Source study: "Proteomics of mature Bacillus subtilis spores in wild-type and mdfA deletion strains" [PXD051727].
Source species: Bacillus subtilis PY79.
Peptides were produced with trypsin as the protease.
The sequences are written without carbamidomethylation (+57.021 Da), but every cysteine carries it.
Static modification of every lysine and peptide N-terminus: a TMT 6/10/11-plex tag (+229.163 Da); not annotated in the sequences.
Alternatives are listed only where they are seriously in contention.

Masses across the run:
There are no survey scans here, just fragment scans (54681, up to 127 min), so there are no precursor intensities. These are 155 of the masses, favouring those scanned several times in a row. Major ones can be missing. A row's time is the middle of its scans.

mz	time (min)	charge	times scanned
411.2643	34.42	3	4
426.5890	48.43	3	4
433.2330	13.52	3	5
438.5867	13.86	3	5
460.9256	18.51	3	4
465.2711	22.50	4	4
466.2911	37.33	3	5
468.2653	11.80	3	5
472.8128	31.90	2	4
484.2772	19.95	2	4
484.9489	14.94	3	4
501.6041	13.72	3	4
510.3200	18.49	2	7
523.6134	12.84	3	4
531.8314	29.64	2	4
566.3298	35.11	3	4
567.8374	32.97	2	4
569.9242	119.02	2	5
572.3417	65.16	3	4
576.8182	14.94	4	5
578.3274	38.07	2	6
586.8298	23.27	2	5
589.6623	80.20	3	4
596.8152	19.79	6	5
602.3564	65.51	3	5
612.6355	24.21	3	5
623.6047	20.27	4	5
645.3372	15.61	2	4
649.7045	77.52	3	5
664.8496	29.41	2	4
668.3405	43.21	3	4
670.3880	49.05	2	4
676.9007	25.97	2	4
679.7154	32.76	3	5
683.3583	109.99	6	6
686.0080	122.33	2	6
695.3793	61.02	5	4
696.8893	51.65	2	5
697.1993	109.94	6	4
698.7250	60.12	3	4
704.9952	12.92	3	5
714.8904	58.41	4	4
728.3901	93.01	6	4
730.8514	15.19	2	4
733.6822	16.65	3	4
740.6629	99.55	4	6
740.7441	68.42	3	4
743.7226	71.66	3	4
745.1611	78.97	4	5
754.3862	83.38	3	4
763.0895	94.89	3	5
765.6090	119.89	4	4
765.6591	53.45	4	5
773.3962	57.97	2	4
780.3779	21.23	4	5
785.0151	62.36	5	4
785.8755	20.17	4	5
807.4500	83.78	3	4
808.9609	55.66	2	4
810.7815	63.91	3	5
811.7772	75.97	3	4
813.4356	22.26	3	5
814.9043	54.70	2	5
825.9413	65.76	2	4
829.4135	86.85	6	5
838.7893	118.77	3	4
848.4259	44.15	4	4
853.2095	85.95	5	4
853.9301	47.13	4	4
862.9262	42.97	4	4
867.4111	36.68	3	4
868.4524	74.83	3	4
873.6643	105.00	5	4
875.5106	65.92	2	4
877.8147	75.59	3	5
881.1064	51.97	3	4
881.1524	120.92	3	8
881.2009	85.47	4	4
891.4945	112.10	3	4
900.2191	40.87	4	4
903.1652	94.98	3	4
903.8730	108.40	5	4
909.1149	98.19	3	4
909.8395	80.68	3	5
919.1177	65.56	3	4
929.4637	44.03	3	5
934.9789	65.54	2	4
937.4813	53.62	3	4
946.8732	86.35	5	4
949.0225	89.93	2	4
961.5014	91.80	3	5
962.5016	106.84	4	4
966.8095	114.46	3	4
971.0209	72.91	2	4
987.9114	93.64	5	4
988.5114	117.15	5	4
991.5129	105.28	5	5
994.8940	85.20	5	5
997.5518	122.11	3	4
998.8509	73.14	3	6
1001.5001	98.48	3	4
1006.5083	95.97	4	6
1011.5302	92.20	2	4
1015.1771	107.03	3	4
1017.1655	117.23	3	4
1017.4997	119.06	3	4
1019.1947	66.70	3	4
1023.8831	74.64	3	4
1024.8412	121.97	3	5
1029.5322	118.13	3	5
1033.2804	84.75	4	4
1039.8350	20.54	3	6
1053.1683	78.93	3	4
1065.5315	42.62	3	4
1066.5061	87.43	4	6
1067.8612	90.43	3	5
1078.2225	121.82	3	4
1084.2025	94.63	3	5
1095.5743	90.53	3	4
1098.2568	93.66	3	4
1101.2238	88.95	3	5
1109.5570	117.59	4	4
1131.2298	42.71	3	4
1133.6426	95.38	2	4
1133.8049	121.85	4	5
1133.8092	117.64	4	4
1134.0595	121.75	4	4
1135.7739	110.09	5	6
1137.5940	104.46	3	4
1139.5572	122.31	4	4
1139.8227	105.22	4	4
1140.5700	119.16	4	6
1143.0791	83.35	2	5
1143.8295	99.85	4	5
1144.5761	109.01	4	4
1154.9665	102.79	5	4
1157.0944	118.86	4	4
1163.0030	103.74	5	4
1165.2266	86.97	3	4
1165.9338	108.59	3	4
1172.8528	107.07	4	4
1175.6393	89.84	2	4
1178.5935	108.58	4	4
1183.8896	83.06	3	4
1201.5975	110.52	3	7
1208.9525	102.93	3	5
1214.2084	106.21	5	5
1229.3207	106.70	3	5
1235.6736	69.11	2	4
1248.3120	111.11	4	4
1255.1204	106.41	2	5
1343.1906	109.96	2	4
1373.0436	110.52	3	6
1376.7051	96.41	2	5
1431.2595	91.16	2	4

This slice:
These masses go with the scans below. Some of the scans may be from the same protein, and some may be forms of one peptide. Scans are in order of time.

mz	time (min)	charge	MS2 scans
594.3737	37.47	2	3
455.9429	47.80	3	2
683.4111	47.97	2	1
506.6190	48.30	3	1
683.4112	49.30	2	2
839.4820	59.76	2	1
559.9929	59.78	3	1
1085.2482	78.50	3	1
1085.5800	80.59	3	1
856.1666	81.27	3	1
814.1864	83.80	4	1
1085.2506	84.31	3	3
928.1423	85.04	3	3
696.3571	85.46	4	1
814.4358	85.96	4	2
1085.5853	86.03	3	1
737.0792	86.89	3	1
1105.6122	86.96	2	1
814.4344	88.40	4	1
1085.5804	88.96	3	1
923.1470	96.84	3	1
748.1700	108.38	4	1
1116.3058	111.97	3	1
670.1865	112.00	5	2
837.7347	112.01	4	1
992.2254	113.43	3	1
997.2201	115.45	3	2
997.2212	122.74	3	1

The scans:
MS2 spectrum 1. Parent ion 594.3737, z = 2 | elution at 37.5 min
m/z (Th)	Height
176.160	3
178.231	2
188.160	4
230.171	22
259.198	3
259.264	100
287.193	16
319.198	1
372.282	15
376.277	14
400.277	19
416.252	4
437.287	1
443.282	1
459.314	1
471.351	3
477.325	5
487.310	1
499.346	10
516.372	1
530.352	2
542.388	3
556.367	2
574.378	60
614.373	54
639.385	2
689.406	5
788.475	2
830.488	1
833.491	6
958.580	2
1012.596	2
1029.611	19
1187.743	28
Fragment annotation: 376.277: y1 +K | 477.325: y2 +T | 574.378: y3 +P | 689.406: y4 +D | 788.475: y5 +V | 287.193: b1 +G | 400.277: b2 +I | 499.346: b3 +V | 614.373: b4 +D | 459.314: y2-H2O | 556.367: y3-H2O | 259.198: a1 | 372.282: a2 | 471.351: a3 | 1187.743: p | 230.171: whole tag
Likeliest peptide: GIVDPTK (99%)
Source protein: Chaperonin GroEL (groEL, P28598)

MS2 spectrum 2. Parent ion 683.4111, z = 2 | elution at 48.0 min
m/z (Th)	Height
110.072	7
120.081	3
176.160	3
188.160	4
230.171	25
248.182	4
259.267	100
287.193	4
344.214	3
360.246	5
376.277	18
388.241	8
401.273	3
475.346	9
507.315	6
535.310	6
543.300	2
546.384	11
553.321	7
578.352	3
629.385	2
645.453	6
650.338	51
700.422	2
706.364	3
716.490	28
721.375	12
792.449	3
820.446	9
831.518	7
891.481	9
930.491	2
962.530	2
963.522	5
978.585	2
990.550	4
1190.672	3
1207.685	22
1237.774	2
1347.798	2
Fragment annotation: 376.277: y1 +K | 475.346: y2 +V | 546.384: y3 +A | 645.453: y4 +V | 716.490: y5 +A | 831.518: y6 +N[Deamidated] | 978.585: y7 +F | 287.193: b1 +G | 388.241: b2 +T | 535.310: b3 +F | 650.338: b4 +N[Deamidated] | 721.375: b5 +A | 820.446: b6 +V | 891.481: b7 +A | 990.550: b8 +V | 360.246: a2 | 507.315: a3 | 792.449: a6 | 120.081: immonium F | 230.171: whole tag
Likeliest peptide: GTFN[Deamidated]AVAVK (99%)
Source protein: Chaperonin GroEL (groEL, P28598)

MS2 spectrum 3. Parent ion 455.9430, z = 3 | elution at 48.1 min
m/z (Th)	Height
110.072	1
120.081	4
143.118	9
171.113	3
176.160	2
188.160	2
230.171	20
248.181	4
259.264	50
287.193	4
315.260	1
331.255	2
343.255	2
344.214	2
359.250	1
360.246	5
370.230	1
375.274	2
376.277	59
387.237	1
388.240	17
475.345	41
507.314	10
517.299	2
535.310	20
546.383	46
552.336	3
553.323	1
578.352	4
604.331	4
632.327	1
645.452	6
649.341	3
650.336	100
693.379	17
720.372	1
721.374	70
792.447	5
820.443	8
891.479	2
Same neutral mass as scan 2, in a different charge state and at about the same time. Recurring here: that scan's b4, b5, b6, b7, y1, y2, y3 and y4.
Fragment annotation: 376.277: y1 +K | 475.345: y2 +V | 546.383: y3 +A | 645.452: y4 +V | 287.193: b1 +G | 388.240: b2 +T | 535.310: b3 +F | 650.336: b4 +N[Deamidated] | 721.374: b5 +A | 820.443: b6 +V | 891.479: b7 +A | 359.250: y1-NH3 | 370.230: b2-H2O | 517.299: b3-H2O | 632.327: b4-H2O | 360.246: a2 | 507.314: a3 | 693.379: a5 | 792.447: a6 | 143.118: int(AV-CO) | 171.113: int(AV) | 120.081: immonium F | 230.171: whole tag
Likeliest peptide: GTFN[Deamidated]AVAVK (99%)
Source protein: Chaperonin GroEL (groEL, P28598)

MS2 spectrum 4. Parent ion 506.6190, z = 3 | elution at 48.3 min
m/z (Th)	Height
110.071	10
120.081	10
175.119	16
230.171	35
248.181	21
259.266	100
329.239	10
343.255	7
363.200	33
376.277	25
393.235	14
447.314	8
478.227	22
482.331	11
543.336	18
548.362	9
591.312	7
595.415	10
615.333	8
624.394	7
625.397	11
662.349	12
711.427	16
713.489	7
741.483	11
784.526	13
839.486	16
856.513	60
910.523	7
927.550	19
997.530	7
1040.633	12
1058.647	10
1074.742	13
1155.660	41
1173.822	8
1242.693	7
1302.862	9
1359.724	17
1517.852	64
Fragment annotation: 175.119: y1 +R | 363.200: y3 +ST | 478.227: y4 +N[Deamidated] | 591.312: y5 +L | 662.349: y6 +A | 343.255: b1 +L | 741.483: b4 +RIE | 856.513: b5 +D | 927.550: b6 +A | 1040.633: b7 +L | 1155.660: b8 +N[Deamidated] | 1242.693: b9 +S | 482.331: b2-NH3 | 595.415: b3-NH3 | 839.486: b5-NH3 | 910.523: b6-NH3 | 713.489: a4 | 1517.852: p | 230.171: whole tag
Likeliest peptide: LRIEDALN[Deamidated]STR (99%)
Source protein: Chaperonin GroEL (groEL, P28598)

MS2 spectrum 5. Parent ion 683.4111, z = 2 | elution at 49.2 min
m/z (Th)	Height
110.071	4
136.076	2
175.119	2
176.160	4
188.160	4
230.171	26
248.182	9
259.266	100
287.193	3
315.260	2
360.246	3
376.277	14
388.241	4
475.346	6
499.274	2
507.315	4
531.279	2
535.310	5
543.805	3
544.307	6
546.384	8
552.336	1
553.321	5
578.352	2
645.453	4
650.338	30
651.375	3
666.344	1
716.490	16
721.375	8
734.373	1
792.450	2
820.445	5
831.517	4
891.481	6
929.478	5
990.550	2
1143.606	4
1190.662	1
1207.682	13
The same precursor as scan 2. Recurring here: that scan's b7, b8, y1, y2, y3, y4, y5 and y6.
Fragment annotation: 376.277: y1 +K | 475.346: y2 +V | 546.384: y3 +A | 645.453: y4 +V | 716.490: y5 +A | 831.517: y6 +N[Deamidated] | 287.193: b1 +G | 388.241: b2 +T | 535.310: b3 +F | 650.338: b4 +N[Deamidated] | 721.375: b5 +A | 820.445: b6 +V | 891.481: b7 +A | 990.550: b8 +V | 360.246: a2 | 507.315: a3 | 792.450: a6 | 230.171: whole tag
Likeliest peptide: GTFN[Deamidated]AVAVK (99%)
Source protein: Chaperonin GroEL (groEL, P28598)

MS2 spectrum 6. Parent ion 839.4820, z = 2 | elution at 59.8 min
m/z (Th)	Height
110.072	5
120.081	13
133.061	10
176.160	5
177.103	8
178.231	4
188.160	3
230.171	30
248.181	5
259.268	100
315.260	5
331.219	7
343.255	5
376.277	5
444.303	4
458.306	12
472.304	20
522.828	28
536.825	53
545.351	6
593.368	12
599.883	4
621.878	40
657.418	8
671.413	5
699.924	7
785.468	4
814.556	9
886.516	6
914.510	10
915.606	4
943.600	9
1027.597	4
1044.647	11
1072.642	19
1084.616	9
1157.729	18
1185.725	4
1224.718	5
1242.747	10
Fragment annotation: 133.061: y1 +N | 343.255: b1 +L | 814.556: b3 +KN | 943.600: b4 +E | 1072.642: b5 +E | 536.825: b5++ | 1185.725: b6 +I | 593.368: b6++ | 1242.747: b7 +G | 621.878: b7++ | 671.413: b8++ +V | 699.924: b9++ +G | 315.260: a1 | 915.606: a4 | 1044.647: a5 | 1157.729: a6 | 120.081: immonium F | 230.171: whole tag
Likeliest peptide: LKNEEIGVGFN (99%)
Source protein: Chaperonin GroEL (groEL, P28598)

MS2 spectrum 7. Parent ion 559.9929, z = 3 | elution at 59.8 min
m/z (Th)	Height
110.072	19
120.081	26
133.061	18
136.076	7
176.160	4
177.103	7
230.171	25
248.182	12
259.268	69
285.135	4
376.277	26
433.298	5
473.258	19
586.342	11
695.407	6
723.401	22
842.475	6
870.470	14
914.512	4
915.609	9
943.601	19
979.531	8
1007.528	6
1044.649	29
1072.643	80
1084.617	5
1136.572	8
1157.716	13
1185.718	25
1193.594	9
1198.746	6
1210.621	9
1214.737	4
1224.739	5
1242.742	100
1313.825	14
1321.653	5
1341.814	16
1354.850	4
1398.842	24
The same neutral mass as scan 6, at another charge and at about the same time. The peaks in common include scan 6's b4, b5, b6, b7 and y1.
Fragment annotation: 133.061: y1 +N | 943.601: b4 | 1072.643: b5 +E | 1185.718: b6 +I | 1242.742: b7 +G | 1341.814: b8 +V | 1398.842: b9 +G | 1224.739: b7-H2O | 915.609: a4 | 1044.649: a5 | 1313.825: a8 | 120.081: immonium F | 230.171: whole tag
Likeliest peptide: LKNEEIGVGFN (98%)
Source protein: Chaperonin GroEL (groEL, P28598)

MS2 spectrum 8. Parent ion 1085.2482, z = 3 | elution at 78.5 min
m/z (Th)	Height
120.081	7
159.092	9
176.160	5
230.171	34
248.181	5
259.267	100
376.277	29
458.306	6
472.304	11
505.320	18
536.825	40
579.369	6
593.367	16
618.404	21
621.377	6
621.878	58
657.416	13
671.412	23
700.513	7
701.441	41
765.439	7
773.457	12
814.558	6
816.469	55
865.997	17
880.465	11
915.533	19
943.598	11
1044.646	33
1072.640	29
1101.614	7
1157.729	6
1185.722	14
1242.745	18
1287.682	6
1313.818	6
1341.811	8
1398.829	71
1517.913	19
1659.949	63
Relative to scan 7, this peptide measures about 1575.77 Da heavier. Shared peaks include that scan's b4, b5, b6, b7, b8 and b9.
Fragment annotation: 376.277: y1 +K | 505.320: y2 +E | 618.404: y3 +I | 765.439: y4 +M[Oxidation] | 880.465: y5 +N[Deamidated] | 700.513: b2 +LK | 814.558: b3 +N | 943.598: b4 +E | 472.304: b4++ | 1072.640: b5 +E | 536.825: b5++ | 1185.722: b6 +I | 593.367: b6++ | 1242.745: b7 +G | 621.878: b7++ | 1341.811: b8 +V | 671.412: b8++ | 1398.829: b9 +G | 773.457: b10++ +F | 1659.949: b11 +N | 865.997: b12++ +A | 701.441: y4-CH4SO | 816.469: y5-CH4SO | 915.533: y6-CH4SO | 1101.614: y7-CH4SO | 1287.682: y9-CH4SO | 1044.646: a5 | 1157.729: a6 | 1313.818: a8 | 120.081: immonium F | 159.092: immonium W | 230.171: whole tag
Likeliest peptide: LKNEEIGVGFNAATGEWVN[Deamidated]M[Oxidation]IEK (98%)
Source protein: Chaperonin GroEL (groEL, P28598)

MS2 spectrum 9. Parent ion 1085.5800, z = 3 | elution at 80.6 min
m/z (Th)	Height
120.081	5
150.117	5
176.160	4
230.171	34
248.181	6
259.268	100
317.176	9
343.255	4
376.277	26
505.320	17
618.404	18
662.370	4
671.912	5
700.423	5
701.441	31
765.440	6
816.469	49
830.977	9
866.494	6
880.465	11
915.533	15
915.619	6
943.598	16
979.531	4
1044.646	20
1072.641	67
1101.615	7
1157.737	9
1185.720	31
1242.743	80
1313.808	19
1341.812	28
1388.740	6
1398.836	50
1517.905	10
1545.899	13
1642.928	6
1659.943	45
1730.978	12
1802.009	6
Relative to scan 8, this peptide measures about 1.00 Da heavier. Recurring here: scan 8's b7, b8, b9, y1, y2, y3, y4 and y5. Moved by the same mass, divided by the ion's charge: that scan's b12++ to 866.494.
Fragment annotation: 376.277: y1 +K | 505.320: y2 +E | 618.404: y3 +I | 765.440: y4 +M[Oxidation] | 880.465: y5 +N[Deamidated] | 979.531: y6 +V | 343.255: b1 +L | 943.598: b4 +KNE | 1072.641: b5 +E | 1185.720: b6 +I | 1242.743: b7 +G | 1341.812: b8 +V | 1398.836: b9 +G | 1545.899: b10 +F | 830.977: b11++ +N[Deamidated] | 866.494: b12++ +A | 701.441: y4-CH4SO | 816.469: y5-CH4SO | 915.533: y6-CH4SO | 1101.615: y7-CH4SO | 1642.928: b11-H2O | 1044.646: a5 | 1157.737: a6 | 1517.905: a10 | 120.081: immonium F | 230.171: whole tag
Likeliest peptide: LKNEEIGVGFN[Deamidated]AATGEWVN[Deamidated]M[Oxidation]IEK (60%); else LKNEEIGVGFNAATGEWVN[Deamidated]M[Oxidation]IEK picked at isotope +1 (30%)
A deamidated peptide is hard to tell from a heavier isotope of the unmodified one.
Source protein: Chaperonin GroEL (groEL, P28598)

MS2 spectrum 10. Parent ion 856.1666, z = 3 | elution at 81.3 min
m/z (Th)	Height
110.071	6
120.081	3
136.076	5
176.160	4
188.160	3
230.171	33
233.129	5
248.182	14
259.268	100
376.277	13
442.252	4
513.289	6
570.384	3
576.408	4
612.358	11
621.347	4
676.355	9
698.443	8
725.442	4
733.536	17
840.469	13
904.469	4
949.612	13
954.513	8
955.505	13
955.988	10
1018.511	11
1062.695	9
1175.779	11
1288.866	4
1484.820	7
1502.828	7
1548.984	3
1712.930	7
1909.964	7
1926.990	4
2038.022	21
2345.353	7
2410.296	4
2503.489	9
Fragment annotation: 376.277: y1 +K | 733.536: y2 +K | 949.612: y4 +TD | 1062.695: y5 +I | 1175.779: y6 +L | 1288.866: y7 +I | 1548.984: y9 +PY | 676.355: b4 | 904.469: b6 +LD | 1018.511: b7 +N | 442.252: b2-CH4SO | 513.289: b3-CH4SO | 612.358: b4-CH4SO | 725.442: b5-CH4SO | 840.469: b6-CH4SO | 954.513: b7-CH4SO | 136.076: immonium Y | 230.171: whole tag
Likeliest peptide: M[Oxidation]EAVLDNPYILITDKK (99%)
Source protein: Chaperonin GroEL (groEL, P28598)

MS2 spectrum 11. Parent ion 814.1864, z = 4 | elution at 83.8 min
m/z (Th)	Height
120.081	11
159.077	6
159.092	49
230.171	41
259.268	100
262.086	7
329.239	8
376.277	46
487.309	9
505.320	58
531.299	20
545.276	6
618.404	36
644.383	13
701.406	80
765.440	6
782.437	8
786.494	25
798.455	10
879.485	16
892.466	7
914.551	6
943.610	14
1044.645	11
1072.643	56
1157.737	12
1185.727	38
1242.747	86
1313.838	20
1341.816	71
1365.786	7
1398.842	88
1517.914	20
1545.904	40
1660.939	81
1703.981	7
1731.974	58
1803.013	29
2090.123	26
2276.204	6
Same neutral mass as scan 8, at another charge, but 5 min later. A modification may sit on another residue here, which would move the fragments between the two sites. The peaks in common include scan 8's b6, b7, b8, b9, y1, y2, y3 and y4.
Fragment annotation: 376.277: y1 +K | 505.320: y2 +E | 618.404: y3 +I | 765.440: y4 +M[Oxidation] | 879.485: y5 +N | 1072.643: b5 | 1185.727: b6 +I | 1242.747: b7 +G | 1341.816: b8 +V | 1398.842: b9 +G | 1545.904: b10 +F | 1660.939: b11 +N[Deamidated] | 1731.974: b12 +A | 1803.013: b13 +A | 2090.123: b16 +TGE | 2276.204: b17 +W | 487.309: y2-H2O | 914.551: y6-CH4SO | 1044.645: a5 | 1157.737: a6 | 1517.914: a10 | 1703.981: a12 | 159.077: int(TG) | 262.086: int(NM[Oxidation]) | 120.081: immonium F | 159.092: immonium W | 230.171: whole tag
Likeliest peptide: LKNEEIGVGFN[Deamidated]AATGEWVNM[Oxidation]IEK (95%)
Source protein: Chaperonin GroEL (groEL, P28598)

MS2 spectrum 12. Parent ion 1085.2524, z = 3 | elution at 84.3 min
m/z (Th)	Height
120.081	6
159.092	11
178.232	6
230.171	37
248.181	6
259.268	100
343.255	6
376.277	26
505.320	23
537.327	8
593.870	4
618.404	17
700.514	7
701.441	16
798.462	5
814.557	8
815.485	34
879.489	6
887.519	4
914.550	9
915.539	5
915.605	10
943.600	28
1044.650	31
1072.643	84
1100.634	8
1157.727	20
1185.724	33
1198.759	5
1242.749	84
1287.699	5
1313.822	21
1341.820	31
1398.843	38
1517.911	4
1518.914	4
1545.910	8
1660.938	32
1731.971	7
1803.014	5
The same precursor as scan 8, but 6 min later. A modification may sit on another residue here, which would move the fragments between the two sites. Recurring here: scan 8's b5, b6, b7, b8, b9, y1, y2 and y3.
Fragment annotation: 376.277: y1 +K | 505.320: y2 +E | 618.404: y3 +I | 879.489: y5 +NM[Oxidation] | 343.255: b1 +L | 700.514: b2 +K | 814.557: b3 +N | 943.600: b4 +E | 1072.643: b5 +E | 1185.724: b6 +I | 1242.749: b7 +G | 1341.820: b8 +V | 1398.843: b9 +G | 1545.910: b10 +F | 1660.938: b11 +N[Deamidated] | 1731.971: b12 +A | 1803.014: b13 +A | 701.441: y4-CH4SO | 815.485: y5-CH4SO | 914.550: y6-CH4SO | 1100.634: y7-CH4SO | 915.605: a4 | 1044.650: a5 | 1157.727: a6 | 1313.822: a8 | 1517.911: a10 | 120.081: immonium F | 159.092: immonium W | 230.171: whole tag | 1518.914: a10 13C
Likeliest peptide: LKNEEIGVGFN[Deamidated]AATGEWVNM[Oxidation]IEK (98%)
Source protein: Chaperonin GroEL (groEL, P28598)

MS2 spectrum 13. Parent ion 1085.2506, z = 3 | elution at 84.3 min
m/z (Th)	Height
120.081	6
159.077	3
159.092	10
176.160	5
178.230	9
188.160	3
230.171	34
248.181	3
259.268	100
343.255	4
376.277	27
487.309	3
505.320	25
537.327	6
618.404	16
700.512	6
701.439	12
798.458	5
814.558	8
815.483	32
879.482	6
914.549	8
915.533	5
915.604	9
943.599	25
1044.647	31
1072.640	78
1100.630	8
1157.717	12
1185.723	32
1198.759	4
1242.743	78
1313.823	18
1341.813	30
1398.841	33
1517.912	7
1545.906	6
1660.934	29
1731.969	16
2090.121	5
Same precursor as scan 12 and at about the same time. Shared peaks include that scan's b9, b10, b11, b12, y1, y2, y3 and y5.
Fragment annotation: 376.277: y1 +K | 505.320: y2 +E | 618.404: y3 +I | 879.482: y5 +NM[Oxidation] | 343.255: b1 +L | 700.512: b2 +K | 814.558: b3 +N | 943.599: b4 +E | 1072.640: b5 +E | 1185.723: b6 +I | 1242.743: b7 +G | 1341.813: b8 +V | 1398.841: b9 +G | 1545.906: b10 +F | 1660.934: b11 +N[Deamidated] | 1731.969: b12 +A | 2090.121: b16 | 487.309: y2-H2O | 701.439: y4-CH4SO | 815.483: y5-CH4SO | 914.549: y6-CH4SO | 1100.630: y7-CH4SO | 915.604: a4 | 1044.647: a5 | 1313.823: a8 | 1517.912: a10 | 159.077: int(TG) | 120.081: immonium F | 159.092: immonium W | 230.171: whole tag
Likeliest peptide: LKNEEIGVGFN[Deamidated]AATGEWVNM[Oxidation]IEK (98%)
Source protein: Chaperonin GroEL (groEL, P28598)

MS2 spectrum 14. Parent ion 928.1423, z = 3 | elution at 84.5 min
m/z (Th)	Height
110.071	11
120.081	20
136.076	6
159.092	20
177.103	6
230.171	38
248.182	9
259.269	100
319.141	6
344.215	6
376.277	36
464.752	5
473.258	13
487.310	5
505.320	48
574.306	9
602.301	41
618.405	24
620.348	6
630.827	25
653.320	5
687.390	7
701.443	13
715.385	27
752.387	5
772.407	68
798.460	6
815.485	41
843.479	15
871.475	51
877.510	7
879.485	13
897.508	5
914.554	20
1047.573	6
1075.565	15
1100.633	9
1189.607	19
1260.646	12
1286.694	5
Compared with scan 11, the neutral mass is about 471.31 Da lighter. Shared peaks include that scan's y1, y2, y3 and y5. Shifted by that mass: that scan's b11 to 1189.607 (b9 here), b12 to 1260.646 (b10 here).
Fragment annotation: 376.277: y1 +K | 505.320: y2 +E | 618.405: y3 +I | 879.485: y5 +NM[Oxidation] | 344.215: b1 +N | 473.258: b2 +E | 602.301: b3 +E | 715.385: b4 +I | 772.407: b5 +G | 871.475: b6 +V | 1075.565: b8 +GF | 1189.607: b9 +N | 1260.646: b10 +A | 487.310: y2-H2O | 701.443: y4-CH4SO | 815.485: y5-CH4SO | 914.554: y6-CH4SO | 1100.633: y7-CH4SO | 1286.694: y9-CH4SO | 574.306: a3 | 687.390: a4 | 843.479: a6 | 1047.573: a8 | 319.141: int(GFN) | 120.081: immonium F | 159.092: immonium W | 230.171: whole tag
Likeliest peptide: NEEIGVGFNAATGEWVNM[Oxidation]IEK (99%)
Source protein: Chaperonin GroEL (groEL, P28598)

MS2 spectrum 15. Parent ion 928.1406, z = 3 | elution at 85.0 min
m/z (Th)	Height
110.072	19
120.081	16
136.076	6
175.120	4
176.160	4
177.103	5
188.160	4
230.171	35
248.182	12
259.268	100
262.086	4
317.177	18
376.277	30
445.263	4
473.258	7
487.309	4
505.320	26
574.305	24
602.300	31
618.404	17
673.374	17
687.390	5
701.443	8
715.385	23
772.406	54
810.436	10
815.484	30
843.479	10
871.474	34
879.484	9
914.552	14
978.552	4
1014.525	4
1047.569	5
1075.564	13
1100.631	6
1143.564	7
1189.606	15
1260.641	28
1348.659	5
The same precursor as scan 14. The peaks in common include scan 14's b6, b8, b9, b10, y1, y2, y3 and y5.
Fragment annotation: 376.277: y1 +K | 505.320: y2 +E | 618.404: y3 +I | 879.484: y5 +NM[Oxidation] | 978.552: y6 +V | 473.258: b2 +NE | 602.300: b3 +E | 715.385: b4 +I | 772.406: b5 +G | 871.474: b6 +V | 1075.564: b8 +GF | 1189.606: b9 +N | 1260.641: b10 +A | 487.309: y2-H2O | 701.443: y4-CH4SO | 815.484: y5-CH4SO | 914.552: y6-CH4SO | 1100.631: y7-CH4SO | 445.263: a2 | 574.305: a3 | 687.390: a4 | 843.479: a6 | 1047.569: a8 | 262.086: int(NM[Oxidation]) | 120.081: immonium F | 230.171: whole tag
Likeliest peptide: NEEIGVGFNAATGEWVNM[Oxidation]IEK (99%)
Source protein: Chaperonin GroEL (groEL, P28598)

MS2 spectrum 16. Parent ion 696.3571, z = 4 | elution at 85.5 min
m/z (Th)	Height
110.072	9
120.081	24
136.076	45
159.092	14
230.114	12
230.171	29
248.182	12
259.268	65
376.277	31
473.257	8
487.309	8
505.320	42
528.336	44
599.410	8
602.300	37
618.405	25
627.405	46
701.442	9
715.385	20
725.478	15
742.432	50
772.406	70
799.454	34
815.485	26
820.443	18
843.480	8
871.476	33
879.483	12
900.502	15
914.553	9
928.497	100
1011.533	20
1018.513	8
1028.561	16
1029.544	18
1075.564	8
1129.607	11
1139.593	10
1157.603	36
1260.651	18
Same neutral mass as scan 15, in a different charge state and at about the same time. Shared peaks include scan 15's b5, b6, b8, b10, y1, y2, y3 and y5.
Fragment annotation: 376.277: y1 +K | 505.320: y2 +E | 618.405: y3 +I | 879.483: y5 +NM[Oxidation] | 473.257: b2 +NE | 602.300: b3 +E | 715.385: b4 +I | 772.406: b5 +G | 871.476: b6 +V | 928.497: b7 +G | 1075.564: b8 +F | 1260.651: b10 +NA | 487.309: y2-H2O | 701.442: y4-CH4SO | 815.485: y5-CH4SO | 914.553: y6-CH4SO | 843.480: a6 | 900.502: a7 | 230.114: int(ATG) | 120.081: immonium F | 159.092: immonium W | 230.171: whole tag
Likeliest peptide: NEEIGVGFNAATGEWVNM[Oxidation]IEK (99%)
Source protein: Chaperonin GroEL (groEL, P28598)

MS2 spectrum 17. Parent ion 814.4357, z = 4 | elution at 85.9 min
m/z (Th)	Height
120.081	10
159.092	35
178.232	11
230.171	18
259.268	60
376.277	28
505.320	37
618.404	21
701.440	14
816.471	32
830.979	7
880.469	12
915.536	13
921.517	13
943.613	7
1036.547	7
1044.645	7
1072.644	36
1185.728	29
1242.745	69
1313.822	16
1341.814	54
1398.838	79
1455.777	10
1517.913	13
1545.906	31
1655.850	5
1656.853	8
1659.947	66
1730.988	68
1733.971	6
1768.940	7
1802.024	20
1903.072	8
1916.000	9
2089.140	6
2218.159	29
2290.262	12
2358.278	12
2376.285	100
Fragment annotation: 376.277: y1 +K | 505.320: y2 +E | 618.404: y3 +I | 880.469: y5 +N[Deamidated]M[Oxidation] | 1072.644: b5 | 1185.728: b6 +I | 1242.745: b7 +G | 1341.814: b8 +V | 1398.838: b9 +G | 1545.906: b10 +F | 1659.947: b11 +N | 1730.988: b12 +A | 1802.024: b13 +A | 1903.072: b14 +T | 2089.140: b16 +GE | 701.440: y4-CH4SO | 816.471: y5-CH4SO | 915.536: y6-CH4SO | 1044.645: a5 | 1313.822: a8 | 1517.913: a10 | 120.081: immonium F | 159.092: immonium W | 230.171: whole tag
Likeliest peptide: LKNEEIGVGFNAATGEWVN[Deamidated]M[Oxidation]IEK picked at isotope +1 (70%); else LKNEEIGVGFN[Deamidated]AATGEWVN[Deamidated]M[Oxidation]IEK (5%)
A deamidated peptide is hard to tell from a heavier isotope of the unmodified one.
Source protein: Chaperonin GroEL (groEL, P28598), if the peptide is right

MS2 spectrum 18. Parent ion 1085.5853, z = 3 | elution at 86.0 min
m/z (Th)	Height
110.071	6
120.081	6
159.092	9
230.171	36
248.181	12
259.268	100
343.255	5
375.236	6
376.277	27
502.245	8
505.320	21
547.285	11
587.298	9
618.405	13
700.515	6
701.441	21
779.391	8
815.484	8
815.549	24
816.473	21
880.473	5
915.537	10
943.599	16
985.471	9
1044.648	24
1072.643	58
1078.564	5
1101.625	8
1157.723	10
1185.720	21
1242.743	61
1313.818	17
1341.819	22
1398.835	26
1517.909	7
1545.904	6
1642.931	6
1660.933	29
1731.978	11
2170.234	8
Fragment annotation: 376.277: y1 +K | 505.320: y2 +E | 618.405: y3 +I | 343.255: b1 +L | 700.515: b2 +K | 943.599: b4 +NE | 1072.643: b5 +E | 1185.720: b6 +I | 1242.743: b7 +G | 1341.819: b8 +V | 1398.835: b9 +G | 1545.904: b10 +F | 1660.933: b11 +N[Deamidated] | 1731.978: b12 +A | 701.441: y4-CH4SO | 815.484: y5-CH4SO | 1642.931: b11-H2O | 1044.648: a5 | 1313.818: a8 | 1517.909: a10 | 120.081: immonium F | 159.092: immonium W | 230.171: whole tag
Likeliest peptide: LKNEEIGVGFN[Deamidated]AATGEWVNM[Oxidation]IEK picked at isotope +1 (60%); else LKNEEIGVGFN[Deamidated]AATGEWVN[Deamidated]M[Oxidation]IEK (20%); else LKNEEIGVGFNAATGEWVN[Deamidated]M[Oxidation]IEK picked at isotope +1 (5%)
A deamidated peptide is hard to tell from a heavier isotope of the unmodified one.
Source protein: Chaperonin GroEL (groEL, P28598)

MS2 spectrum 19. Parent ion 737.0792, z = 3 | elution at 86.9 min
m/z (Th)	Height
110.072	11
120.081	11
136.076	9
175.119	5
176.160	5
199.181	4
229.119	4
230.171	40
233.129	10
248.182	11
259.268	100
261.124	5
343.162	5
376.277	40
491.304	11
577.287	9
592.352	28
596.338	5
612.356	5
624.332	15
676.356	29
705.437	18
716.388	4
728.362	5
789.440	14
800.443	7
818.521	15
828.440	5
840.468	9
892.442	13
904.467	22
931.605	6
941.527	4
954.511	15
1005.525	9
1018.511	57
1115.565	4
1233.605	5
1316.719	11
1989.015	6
Relative to scan 10, this peptide measures about 357.26 Da lighter. The peaks in common include scan 10's b4, b6, b7 and y1. Moved by the same mass: that scan's y4 to 592.352 (y3 here), y5 to 705.437 (y4 here), y6 to 818.521 (y5 here), y7 to 931.605 (y6 here).
Fragment annotation: 376.277: y1 +K | 491.304: y2 +D | 592.352: y3 +T | 705.437: y4 +I | 818.521: y5 +L | 931.605: y6 +I | 577.287: b3 +M[Oxidation]EA | 676.356: b4 +V | 789.440: b5 +L | 904.467: b6 +D | 1018.511: b7 +N | 1115.565: b8 +P | 612.356: b4-CH4SO | 840.468: b6-CH4SO | 954.511: b7-CH4SO | 229.119: int(LD) | 233.129: int(PY-CO) | 261.124: int(PY) | 343.162: int(LDN) | 136.076: immonium Y | 230.171: whole tag
Likeliest peptide: M[Oxidation]EAVLDNPYILITDK (99%)
Source protein: Chaperonin GroEL (groEL, P28598)

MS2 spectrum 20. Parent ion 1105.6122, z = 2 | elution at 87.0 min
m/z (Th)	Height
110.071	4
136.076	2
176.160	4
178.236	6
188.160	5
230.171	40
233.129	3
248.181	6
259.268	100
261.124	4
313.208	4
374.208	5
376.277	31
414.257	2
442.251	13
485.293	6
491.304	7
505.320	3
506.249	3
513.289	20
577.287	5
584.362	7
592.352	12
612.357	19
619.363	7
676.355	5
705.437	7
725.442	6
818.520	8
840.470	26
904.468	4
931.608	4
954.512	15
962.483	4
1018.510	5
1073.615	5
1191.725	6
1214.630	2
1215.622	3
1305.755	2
Fragment annotation: 376.277: y1 +K | 491.304: y2 +D | 592.352: y3 +T | 705.437: y4 +I | 818.520: y5 +L | 931.608: y6 +I | 1191.725: y8 +PY | 1305.755: y9 +N | 506.249: b2 +M[Oxidation]E | 577.287: b3 +A | 676.355: b4 +V | 904.468: b6 +LD | 1018.510: b7 +N | 442.251: b2-CH4SO | 513.289: b3-CH4SO | 612.357: b4-CH4SO | 725.442: b5-CH4SO | 840.470: b6-CH4SO | 954.512: b7-CH4SO | 1214.630: b9-CH4SO | 374.208: int(PYI) | 136.076: immonium Y | 230.171: whole tag
Likeliest peptide: M[Oxidation]EAVLDNPYILITDK picked at isotope +1 (99%)
Source protein: Chaperonin GroEL (groEL, P28598)

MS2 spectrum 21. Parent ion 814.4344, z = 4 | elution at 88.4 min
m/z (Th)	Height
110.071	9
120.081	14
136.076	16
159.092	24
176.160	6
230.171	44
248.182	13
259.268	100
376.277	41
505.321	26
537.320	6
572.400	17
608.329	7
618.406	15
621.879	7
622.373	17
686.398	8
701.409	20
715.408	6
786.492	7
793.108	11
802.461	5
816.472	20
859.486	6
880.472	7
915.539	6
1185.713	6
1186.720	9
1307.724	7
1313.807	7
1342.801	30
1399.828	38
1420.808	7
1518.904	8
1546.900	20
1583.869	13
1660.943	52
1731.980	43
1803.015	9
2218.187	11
Compared with scan 12, the neutral mass is about 0.97 Da heavier. The peaks in common include scan 12's b11, b12, b13, y1, y2 and y3. Moved by the same mass: that scan's b6 to 1186.720, b8 to 1342.801, b9 to 1399.828, b10 to 1546.900, y5 to 880.472.
Fragment annotation: 376.277: y1 +K | 505.321: y2 +E | 618.406: y3 +I | 880.472: y5 +N[Deamidated]M[Oxidation] | 537.320: b5++ | 1186.720: b6 +I | 622.373: b7++ +G | 1342.801: b8 +V | 1399.828: b9 +G | 1546.900: b10 +F | 1660.943: b11 +N | 1731.980: b12 +A | 1803.015: b13 +A | 816.472: y5-CH4SO | 915.539: y6-CH4SO | 1518.904: a10 | 120.081: immonium F | 159.092: immonium W | 230.171: whole tag
Likeliest peptide: LKN[Deamidated]EEIGVGFNAATGEWVN[Deamidated]M[Oxidation]IEK (90%)
Source protein: Chaperonin GroEL (groEL, P28598)

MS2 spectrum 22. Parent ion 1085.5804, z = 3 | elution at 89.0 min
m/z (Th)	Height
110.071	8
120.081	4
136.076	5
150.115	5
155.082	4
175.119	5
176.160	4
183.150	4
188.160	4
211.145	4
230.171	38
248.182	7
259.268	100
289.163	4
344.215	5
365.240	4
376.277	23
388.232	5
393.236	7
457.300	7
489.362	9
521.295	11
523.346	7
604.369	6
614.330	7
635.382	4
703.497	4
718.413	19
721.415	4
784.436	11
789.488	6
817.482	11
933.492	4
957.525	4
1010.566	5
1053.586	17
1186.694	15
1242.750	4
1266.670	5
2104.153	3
Fragment annotation: 376.277: y1 +K | 1186.694: b6 | 120.081: immonium F | 230.171: whole tag
Likeliest peptide: LKN[Deamidated]EEIGVGFN[Deamidated]AATGEWVNM[Oxidation]IEK (20%); else LKN[Deamidated]EEIGVGFNAATGEWVN[Deamidated]M[Oxidation]IEK (10%); else LKN[Deamidated]EEIGVGFNAATGEWVNM[Oxidation]IEK picked at isotope +1 (10%); else LKNEEIGVGFN[Deamidated]AATGEWVN[Deamidated]M[Oxidation]IEK (10%)
Source protein: Chaperonin GroEL (groEL, P28598), if the peptide is right

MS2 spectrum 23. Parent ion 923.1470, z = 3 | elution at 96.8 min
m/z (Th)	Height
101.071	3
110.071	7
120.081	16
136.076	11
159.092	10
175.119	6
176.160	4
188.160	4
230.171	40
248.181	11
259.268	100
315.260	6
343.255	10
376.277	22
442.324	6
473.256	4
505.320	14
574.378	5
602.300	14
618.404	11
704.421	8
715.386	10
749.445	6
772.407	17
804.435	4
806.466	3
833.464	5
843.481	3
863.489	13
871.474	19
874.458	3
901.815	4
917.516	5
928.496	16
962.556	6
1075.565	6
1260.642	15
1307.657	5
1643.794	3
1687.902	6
Fragment annotation: 376.277: y1 +K | 505.320: y2 +E | 618.404: y3 +I | 749.445: y4 +M | 863.489: y5 +N | 962.556: y6 +V | 473.256: b2 +NE | 602.300: b3 +E | 715.386: b4 +I | 772.407: b5 +G | 871.474: b6 +V | 928.496: b7 +G | 1075.565: b8 +F | 1260.642: b10 +NA | 843.481: a6 | 120.081: immonium F | 159.092: immonium W | 230.171: whole tag
Likeliest peptide: NEEIGVGFNAATGEWVNMIEK picked at isotope +1 (99%)
Source protein: Chaperonin GroEL (groEL, P28598)

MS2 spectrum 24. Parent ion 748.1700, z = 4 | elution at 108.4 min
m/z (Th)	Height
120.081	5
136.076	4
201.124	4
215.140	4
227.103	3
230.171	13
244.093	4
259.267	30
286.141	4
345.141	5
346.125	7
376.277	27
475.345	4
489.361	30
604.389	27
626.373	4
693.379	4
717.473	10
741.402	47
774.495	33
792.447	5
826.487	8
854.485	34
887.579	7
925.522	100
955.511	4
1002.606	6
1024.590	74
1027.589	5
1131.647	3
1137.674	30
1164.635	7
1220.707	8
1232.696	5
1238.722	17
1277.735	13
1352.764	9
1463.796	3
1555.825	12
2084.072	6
Fragment annotation: 376.277: y1 +K | 489.361: y2 +L | 604.389: y3 +D | 717.473: y4 +L | 774.495: y5 +G | 887.579: y6 +L | 1002.606: y7 +D | 1131.647: y8 +E | 1232.696: y9 +T | 1027.589: y18-H2O++ | 626.373: b4-CH4SO | 741.402: b5-CH4SO | 854.485: b6-CH4SO | 925.522: b7-CH4SO | 1024.590: b8-CH4SO | 1137.674: b9-CH4SO | 1238.722: b10-CH4SO | 1352.764: b12-CH4SO | 244.093: int(GGE) | 286.141: int(GEV) | 345.141: int(TGGE) | 346.125: int(TED) | 230.171: whole tag
Likeliest peptide: AM[Oxidation]LEDIAVLTGGEVITEDLGLDLK (90%)
Source protein: Chaperonin GroEL (groEL, P28598)

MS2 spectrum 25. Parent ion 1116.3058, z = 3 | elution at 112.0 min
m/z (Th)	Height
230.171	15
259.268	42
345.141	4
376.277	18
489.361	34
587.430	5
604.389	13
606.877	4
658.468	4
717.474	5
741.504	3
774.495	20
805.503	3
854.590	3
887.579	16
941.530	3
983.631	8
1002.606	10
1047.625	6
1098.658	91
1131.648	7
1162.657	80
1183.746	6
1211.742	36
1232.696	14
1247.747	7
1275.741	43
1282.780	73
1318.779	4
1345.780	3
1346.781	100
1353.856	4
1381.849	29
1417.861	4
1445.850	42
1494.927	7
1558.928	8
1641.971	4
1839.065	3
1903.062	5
Relative to scan 24, this peptide measures about 357.24 Da heavier. Shared peaks include scan 24's y2, y3, y4, y5, y6, y7, y8 and y9.
Fragment annotation: 376.277: y1 +K | 489.361: y2 +L | 604.389: y3 +D | 717.474: y4 +L | 774.495: y5 +G | 887.579: y6 +L | 1002.606: y7 +D | 1131.648: y8 +E | 1232.696: y9 +T | 1345.780: y10 +I | 587.430: b1 +K | 658.468: b2 +A | 805.503: b3 +M[Oxidation] | 1047.625: b5 +LE | 1162.657: b6 +D | 1275.741: b7 +I | 1346.781: b8 +A | 1445.850: b9 +V | 1558.928: b10 +L | 1903.062: b14 | 741.504: b3-CH4SO | 854.590: b4-CH4SO | 983.631: b5-CH4SO | 1098.658: b6-CH4SO | 1211.742: b7-CH4SO | 1282.780: b8-CH4SO | 1381.849: b9-CH4SO | 1494.927: b10-CH4SO | 1641.971: b11-H2O | 1839.065: b14-CH4SO | 1247.747: a7 | 1318.779: a8 | 1417.861: a9 | 345.141: int(TGGE) | 230.171: whole tag
Likeliest peptide: KAM[Oxidation]LEDIAVLTGGEVITEDLGLDLK (99%)
Source protein: Chaperonin GroEL (groEL, P28598)

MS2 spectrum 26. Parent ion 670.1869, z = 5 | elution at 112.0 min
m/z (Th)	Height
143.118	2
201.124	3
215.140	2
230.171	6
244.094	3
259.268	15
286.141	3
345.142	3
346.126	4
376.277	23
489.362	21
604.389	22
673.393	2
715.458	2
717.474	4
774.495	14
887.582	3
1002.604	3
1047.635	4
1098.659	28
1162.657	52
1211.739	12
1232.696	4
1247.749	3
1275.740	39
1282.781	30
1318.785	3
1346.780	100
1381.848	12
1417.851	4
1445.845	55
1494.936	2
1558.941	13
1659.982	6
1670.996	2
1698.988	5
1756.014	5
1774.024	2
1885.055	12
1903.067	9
The same neutral mass as scan 25, at another charge and at about the same time. Recurring here: that scan's y1, y2, y3, y4, y5, y6, y7 and y9.
Fragment annotation: 376.277: y1 +K | 489.362: y2 +L | 604.389: y3 +D | 717.474: y4 +L | 774.495: y5 +G | 887.582: y6 +L | 1002.604: y7 +D | 1232.696: y9 +TE | 673.393: y10++ +I | 1047.635: b5 | 1162.657: b6 +D | 1275.740: b7 +I | 1346.780: b8 +A | 1445.845: b9 +V | 1558.941: b10 +L | 1659.982: b11 +T | 1774.024: b13 +GG | 1903.067: b14 +E | 1098.659: b6-CH4SO | 1211.739: b7-CH4SO | 1282.781: b8-CH4SO | 1381.848: b9-CH4SO | 1494.936: b10-CH4SO | 1698.988: b12-H2O | 1756.014: b13-H2O | 1885.055: b14-H2O | 1247.749: a7 | 1318.785: a8 | 1417.851: a9 | 215.140: int(LT) | 244.094: int(GGE) | 286.141: int(GEV) | 345.142: int(TGGE) | 346.126: int(TED) | 230.171: whole tag
Likeliest peptide: KAM[Oxidation]LEDIAVLTGGEVITEDLGLDLK (99%)
Source protein: Chaperonin GroEL (groEL, P28598)

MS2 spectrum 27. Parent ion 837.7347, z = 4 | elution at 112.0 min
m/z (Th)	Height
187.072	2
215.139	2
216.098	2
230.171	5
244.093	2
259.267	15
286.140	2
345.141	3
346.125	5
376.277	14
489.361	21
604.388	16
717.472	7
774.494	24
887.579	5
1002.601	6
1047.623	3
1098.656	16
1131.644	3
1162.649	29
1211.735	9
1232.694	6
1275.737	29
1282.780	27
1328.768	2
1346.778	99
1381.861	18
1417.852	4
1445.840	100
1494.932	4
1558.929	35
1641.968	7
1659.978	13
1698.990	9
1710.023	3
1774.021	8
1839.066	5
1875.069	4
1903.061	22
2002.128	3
Fragment annotation: 376.277: y1 +K | 489.361: y2 +L | 604.388: y3 +D | 717.472: y4 +L | 774.494: y5 +G | 887.579: y6 +L | 1002.601: y7 +D | 1131.644: y8 +E | 1232.694: y9 +T | 1047.623: b5 | 1162.649: b6 +D | 1275.737: b7 +I | 1346.778: b8 +A | 1445.840: b9 +V | 1558.929: b10 +L | 1659.978: b11 +T | 1774.021: b13 +GG | 1903.061: b14 +E | 2002.128: b15 +V | 1098.656: b6-CH4SO | 1211.735: b7-CH4SO | 1282.780: b8-CH4SO | 1328.768: b8-H2O | 1494.932: b10-CH4SO | 1641.968: b11-H2O | 1698.990: b12-H2O | 1710.023: b13-CH4SO | 1839.066: b14-CH4SO | 1417.852: a9 | 1875.069: a14 | 187.072: int(GE) | 215.139: int(LT) | 216.098: int(TGG) | 244.093: int(GGE) | 286.140: int(GEV) | 345.141: int(TGGE) | 346.125: int(TED) | 230.171: whole tag
Likeliest peptide: KAM[Oxidation]LEDIAVLTGGEVITEDLGLDLK picked at isotope +1 (99%)
Source protein: Chaperonin GroEL (groEL, P28598)

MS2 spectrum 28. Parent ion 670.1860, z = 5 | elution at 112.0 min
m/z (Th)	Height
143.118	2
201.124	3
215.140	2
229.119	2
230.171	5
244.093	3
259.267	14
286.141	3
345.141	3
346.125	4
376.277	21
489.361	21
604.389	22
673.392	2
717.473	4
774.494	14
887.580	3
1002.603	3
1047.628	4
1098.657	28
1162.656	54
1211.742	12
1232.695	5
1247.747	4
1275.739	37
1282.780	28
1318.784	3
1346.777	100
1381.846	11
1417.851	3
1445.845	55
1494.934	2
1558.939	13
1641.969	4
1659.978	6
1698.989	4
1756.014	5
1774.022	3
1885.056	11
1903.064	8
The same neutral mass as scan 25, in a different charge state and at about the same time. Recurring here: that scan's y1, y2, y3, y4, y5, y6, y7 and y9.
Fragment annotation: 376.277: y1 +K | 489.361: y2 +L | 604.389: y3 +D | 717.473: y4 +L | 774.494: y5 +G | 887.580: y6 +L | 1002.603: y7 +D | 1232.695: y9 +TE | 673.392: y10++ +I | 1047.628: b5 | 1162.656: b6 +D | 1275.739: b7 +I | 1346.777: b8 +A | 1445.845: b9 +V | 1558.939: b10 +L | 1659.978: b11 +T | 1774.022: b13 +GG | 1903.064: b14 +E | 1098.657: b6-CH4SO | 1211.742: b7-CH4SO | 1282.780: b8-CH4SO | 1381.846: b9-CH4SO | 1494.934: b10-CH4SO | 1641.969: b11-H2O | 1698.989: b12-H2O | 1756.014: b13-H2O | 1885.056: b14-H2O | 1247.747: a7 | 1318.784: a8 | 1417.851: a9 | 201.124: int(DI-CO) | 215.140: int(LT) | 229.119: int(DI) | 244.093: int(GGE) | 286.141: int(GEV) | 345.141: int(TGGE) | 346.125: int(TED) | 230.171: whole tag
Likeliest peptide: KAM[Oxidation]LEDIAVLTGGEVITEDLGLDLK (99%)
Source protein: Chaperonin GroEL (groEL, P28598)

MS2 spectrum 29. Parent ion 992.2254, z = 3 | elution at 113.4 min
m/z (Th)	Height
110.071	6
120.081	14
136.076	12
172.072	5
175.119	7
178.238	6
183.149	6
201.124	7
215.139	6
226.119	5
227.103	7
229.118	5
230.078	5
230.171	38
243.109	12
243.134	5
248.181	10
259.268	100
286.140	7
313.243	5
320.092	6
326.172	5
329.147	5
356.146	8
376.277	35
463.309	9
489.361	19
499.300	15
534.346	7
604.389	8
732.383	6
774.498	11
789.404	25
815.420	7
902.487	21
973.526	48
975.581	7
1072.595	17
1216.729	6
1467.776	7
Fragment annotation: 376.277: y1 +K | 489.361: y2 +L | 604.389: y3 +D | 774.498: y5 +GL | 789.404: b5 | 902.487: b6 +I | 973.526: b7 +A | 1072.595: b8 +V | 286.140: int(GEV) | 230.171: whole tag
Likeliest peptide: AMLEDIAVLTGGEVITEDLGLDLK picked at isotope +1 (90%)
Source protein: Chaperonin GroEL (groEL, P28598)

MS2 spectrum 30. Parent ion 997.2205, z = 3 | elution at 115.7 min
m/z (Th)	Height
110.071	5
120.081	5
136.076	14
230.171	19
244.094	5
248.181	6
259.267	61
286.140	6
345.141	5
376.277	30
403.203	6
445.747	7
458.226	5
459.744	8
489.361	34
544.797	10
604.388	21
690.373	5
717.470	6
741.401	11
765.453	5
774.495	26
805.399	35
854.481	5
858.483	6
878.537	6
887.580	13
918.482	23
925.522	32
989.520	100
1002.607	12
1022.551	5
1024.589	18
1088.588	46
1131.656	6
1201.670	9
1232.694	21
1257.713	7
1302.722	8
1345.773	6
Same neutral mass as scan 24, at another charge, but 7 min later. Recurring here: scan 24's y2, y3, y4, y5, y6, y7, y8 and y9.
Fragment annotation: 376.277: y1 +K | 489.361: y2 +L | 604.388: y3 +D | 717.470: y4 +L | 774.495: y5 +G | 887.580: y6 +L | 1002.607: y7 +D | 1131.656: y8 +E | 1232.694: y9 +T | 1345.773: y10 +I | 690.373: b4 | 805.399: b5 +D | 918.482: b6 +I | 989.520: b7 +A | 1088.588: b8 +V | 1201.670: b9 +L | 1302.722: b10 +T | 741.401: b5-CH4SO | 854.481: b6-CH4SO | 925.522: b7-CH4SO | 1024.589: b8-CH4SO | 244.094: int(GGE) | 286.140: int(GEV) | 345.141: int(TGGE) | 230.171: whole tag
Likeliest peptide: AM[Oxidation]LEDIAVLTGGEVITEDLGLDLK (99%)
Source protein: Chaperonin GroEL (groEL, P28598)

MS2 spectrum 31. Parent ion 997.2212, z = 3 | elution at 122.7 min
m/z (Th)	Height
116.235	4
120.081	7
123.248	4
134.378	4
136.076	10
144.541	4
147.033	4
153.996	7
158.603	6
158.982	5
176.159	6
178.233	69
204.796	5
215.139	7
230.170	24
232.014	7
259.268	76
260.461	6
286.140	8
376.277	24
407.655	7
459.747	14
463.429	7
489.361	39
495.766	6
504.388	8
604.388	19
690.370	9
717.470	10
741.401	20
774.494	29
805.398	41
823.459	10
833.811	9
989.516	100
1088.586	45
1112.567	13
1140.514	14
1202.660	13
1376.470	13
The same precursor as scan 30, but 7 min later. Recurring here: that scan's b5, b7, b8, y1, y2, y3, y4 and y5.
Fragment annotation: 376.277: y1 +K | 489.361: y2 +L | 604.388: y3 +D | 717.470: y4 +L | 774.494: y5 +G | 690.370: b4 | 805.398: b5 +D | 989.516: b7 +IA | 1088.586: b8 +V | 741.401: b5-CH4SO | 215.139: int(LT) | 286.140: int(GEV) | 230.170: whole tag
Likeliest peptide: AM[Oxidation]LEDIAVLTGGEVITEDLGLDLK (90%)
Source protein: Chaperonin GroEL (groEL, P28598)

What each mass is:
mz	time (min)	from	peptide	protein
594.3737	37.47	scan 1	GIVDPTK	groEL
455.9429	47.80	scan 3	GTFN[Deamidated]AVAVK	groEL
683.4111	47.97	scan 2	GTFN[Deamidated]AVAVK	groEL
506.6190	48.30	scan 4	LRIEDALN[Deamidated]STR	groEL
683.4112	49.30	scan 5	GTFN[Deamidated]AVAVK	groEL
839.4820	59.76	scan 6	LKNEEIGVGFN	groEL
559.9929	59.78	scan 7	LKNEEIGVGFN	groEL
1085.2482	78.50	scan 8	LKNEEIGVGFNAATGEWVN[Deamidated]M[Oxidation]IEK	groEL
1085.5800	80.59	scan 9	LKNEEIGVGFN[Deamidated]AATGEWVN[Deamidated]M[Oxidation]IEK (uncertain)	groEL
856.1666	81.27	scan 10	M[Oxidation]EAVLDNPYILITDKK	groEL
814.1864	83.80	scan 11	LKNEEIGVGFN[Deamidated]AATGEWVNM[Oxidation]IEK	groEL
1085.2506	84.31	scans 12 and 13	LKNEEIGVGFN[Deamidated]AATGEWVNM[Oxidation]IEK	groEL
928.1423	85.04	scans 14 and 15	NEEIGVGFNAATGEWVNM[Oxidation]IEK	groEL
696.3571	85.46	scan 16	NEEIGVGFNAATGEWVNM[Oxidation]IEK	groEL
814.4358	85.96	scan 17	LKNEEIGVGFNAATGEWVN[Deamidated]M[Oxidation]IEK picked at isotope +1 (uncertain)	groEL, if the peptide is right
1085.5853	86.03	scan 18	LKNEEIGVGFN[Deamidated]AATGEWVNM[Oxidation]IEK picked at isotope +1 (uncertain)	groEL
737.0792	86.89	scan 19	M[Oxidation]EAVLDNPYILITDK	groEL
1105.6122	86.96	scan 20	M[Oxidation]EAVLDNPYILITDK picked at isotope +1	groEL
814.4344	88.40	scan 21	LKN[Deamidated]EEIGVGFNAATGEWVN[Deamidated]M[Oxidation]IEK	groEL
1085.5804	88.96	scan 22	LKN[Deamidated]EEIGVGFN[Deamidated]AATGEWVNM[Oxidation]IEK (only a guess)	groEL, if the peptide is right
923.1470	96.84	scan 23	NEEIGVGFNAATGEWVNMIEK picked at isotope +1	groEL
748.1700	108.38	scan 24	AM[Oxidation]LEDIAVLTGGEVITEDLGLDLK	groEL
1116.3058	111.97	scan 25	KAM[Oxidation]LEDIAVLTGGEVITEDLGLDLK	groEL
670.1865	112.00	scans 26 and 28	KAM[Oxidation]LEDIAVLTGGEVITEDLGLDLK	groEL
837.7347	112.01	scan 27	KAM[Oxidation]LEDIAVLTGGEVITEDLGLDLK picked at isotope +1	groEL
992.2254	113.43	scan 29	AMLEDIAVLTGGEVITEDLGLDLK picked at isotope +1	groEL
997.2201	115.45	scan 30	AM[Oxidation]LEDIAVLTGGEVITEDLGLDLK	groEL
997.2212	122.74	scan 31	AM[Oxidation]LEDIAVLTGGEVITEDLGLDLK	groEL

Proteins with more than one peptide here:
- Scans 1, 2, 3, 4, 5, 6, 7, 8, 9, 10, 11, 12, 13, 14, 15, 16, 18, 19, 20, 21, 23, 24, 25, 26, 27, 28, 29, 30 and 31: 10 peptides of Chaperonin GroEL (groEL, P28598). These scans cover residues 209-224, 267-275, 284-308, 392-402 and 466-495 of its 544 residues. Scans 17 and 22 may belong here too.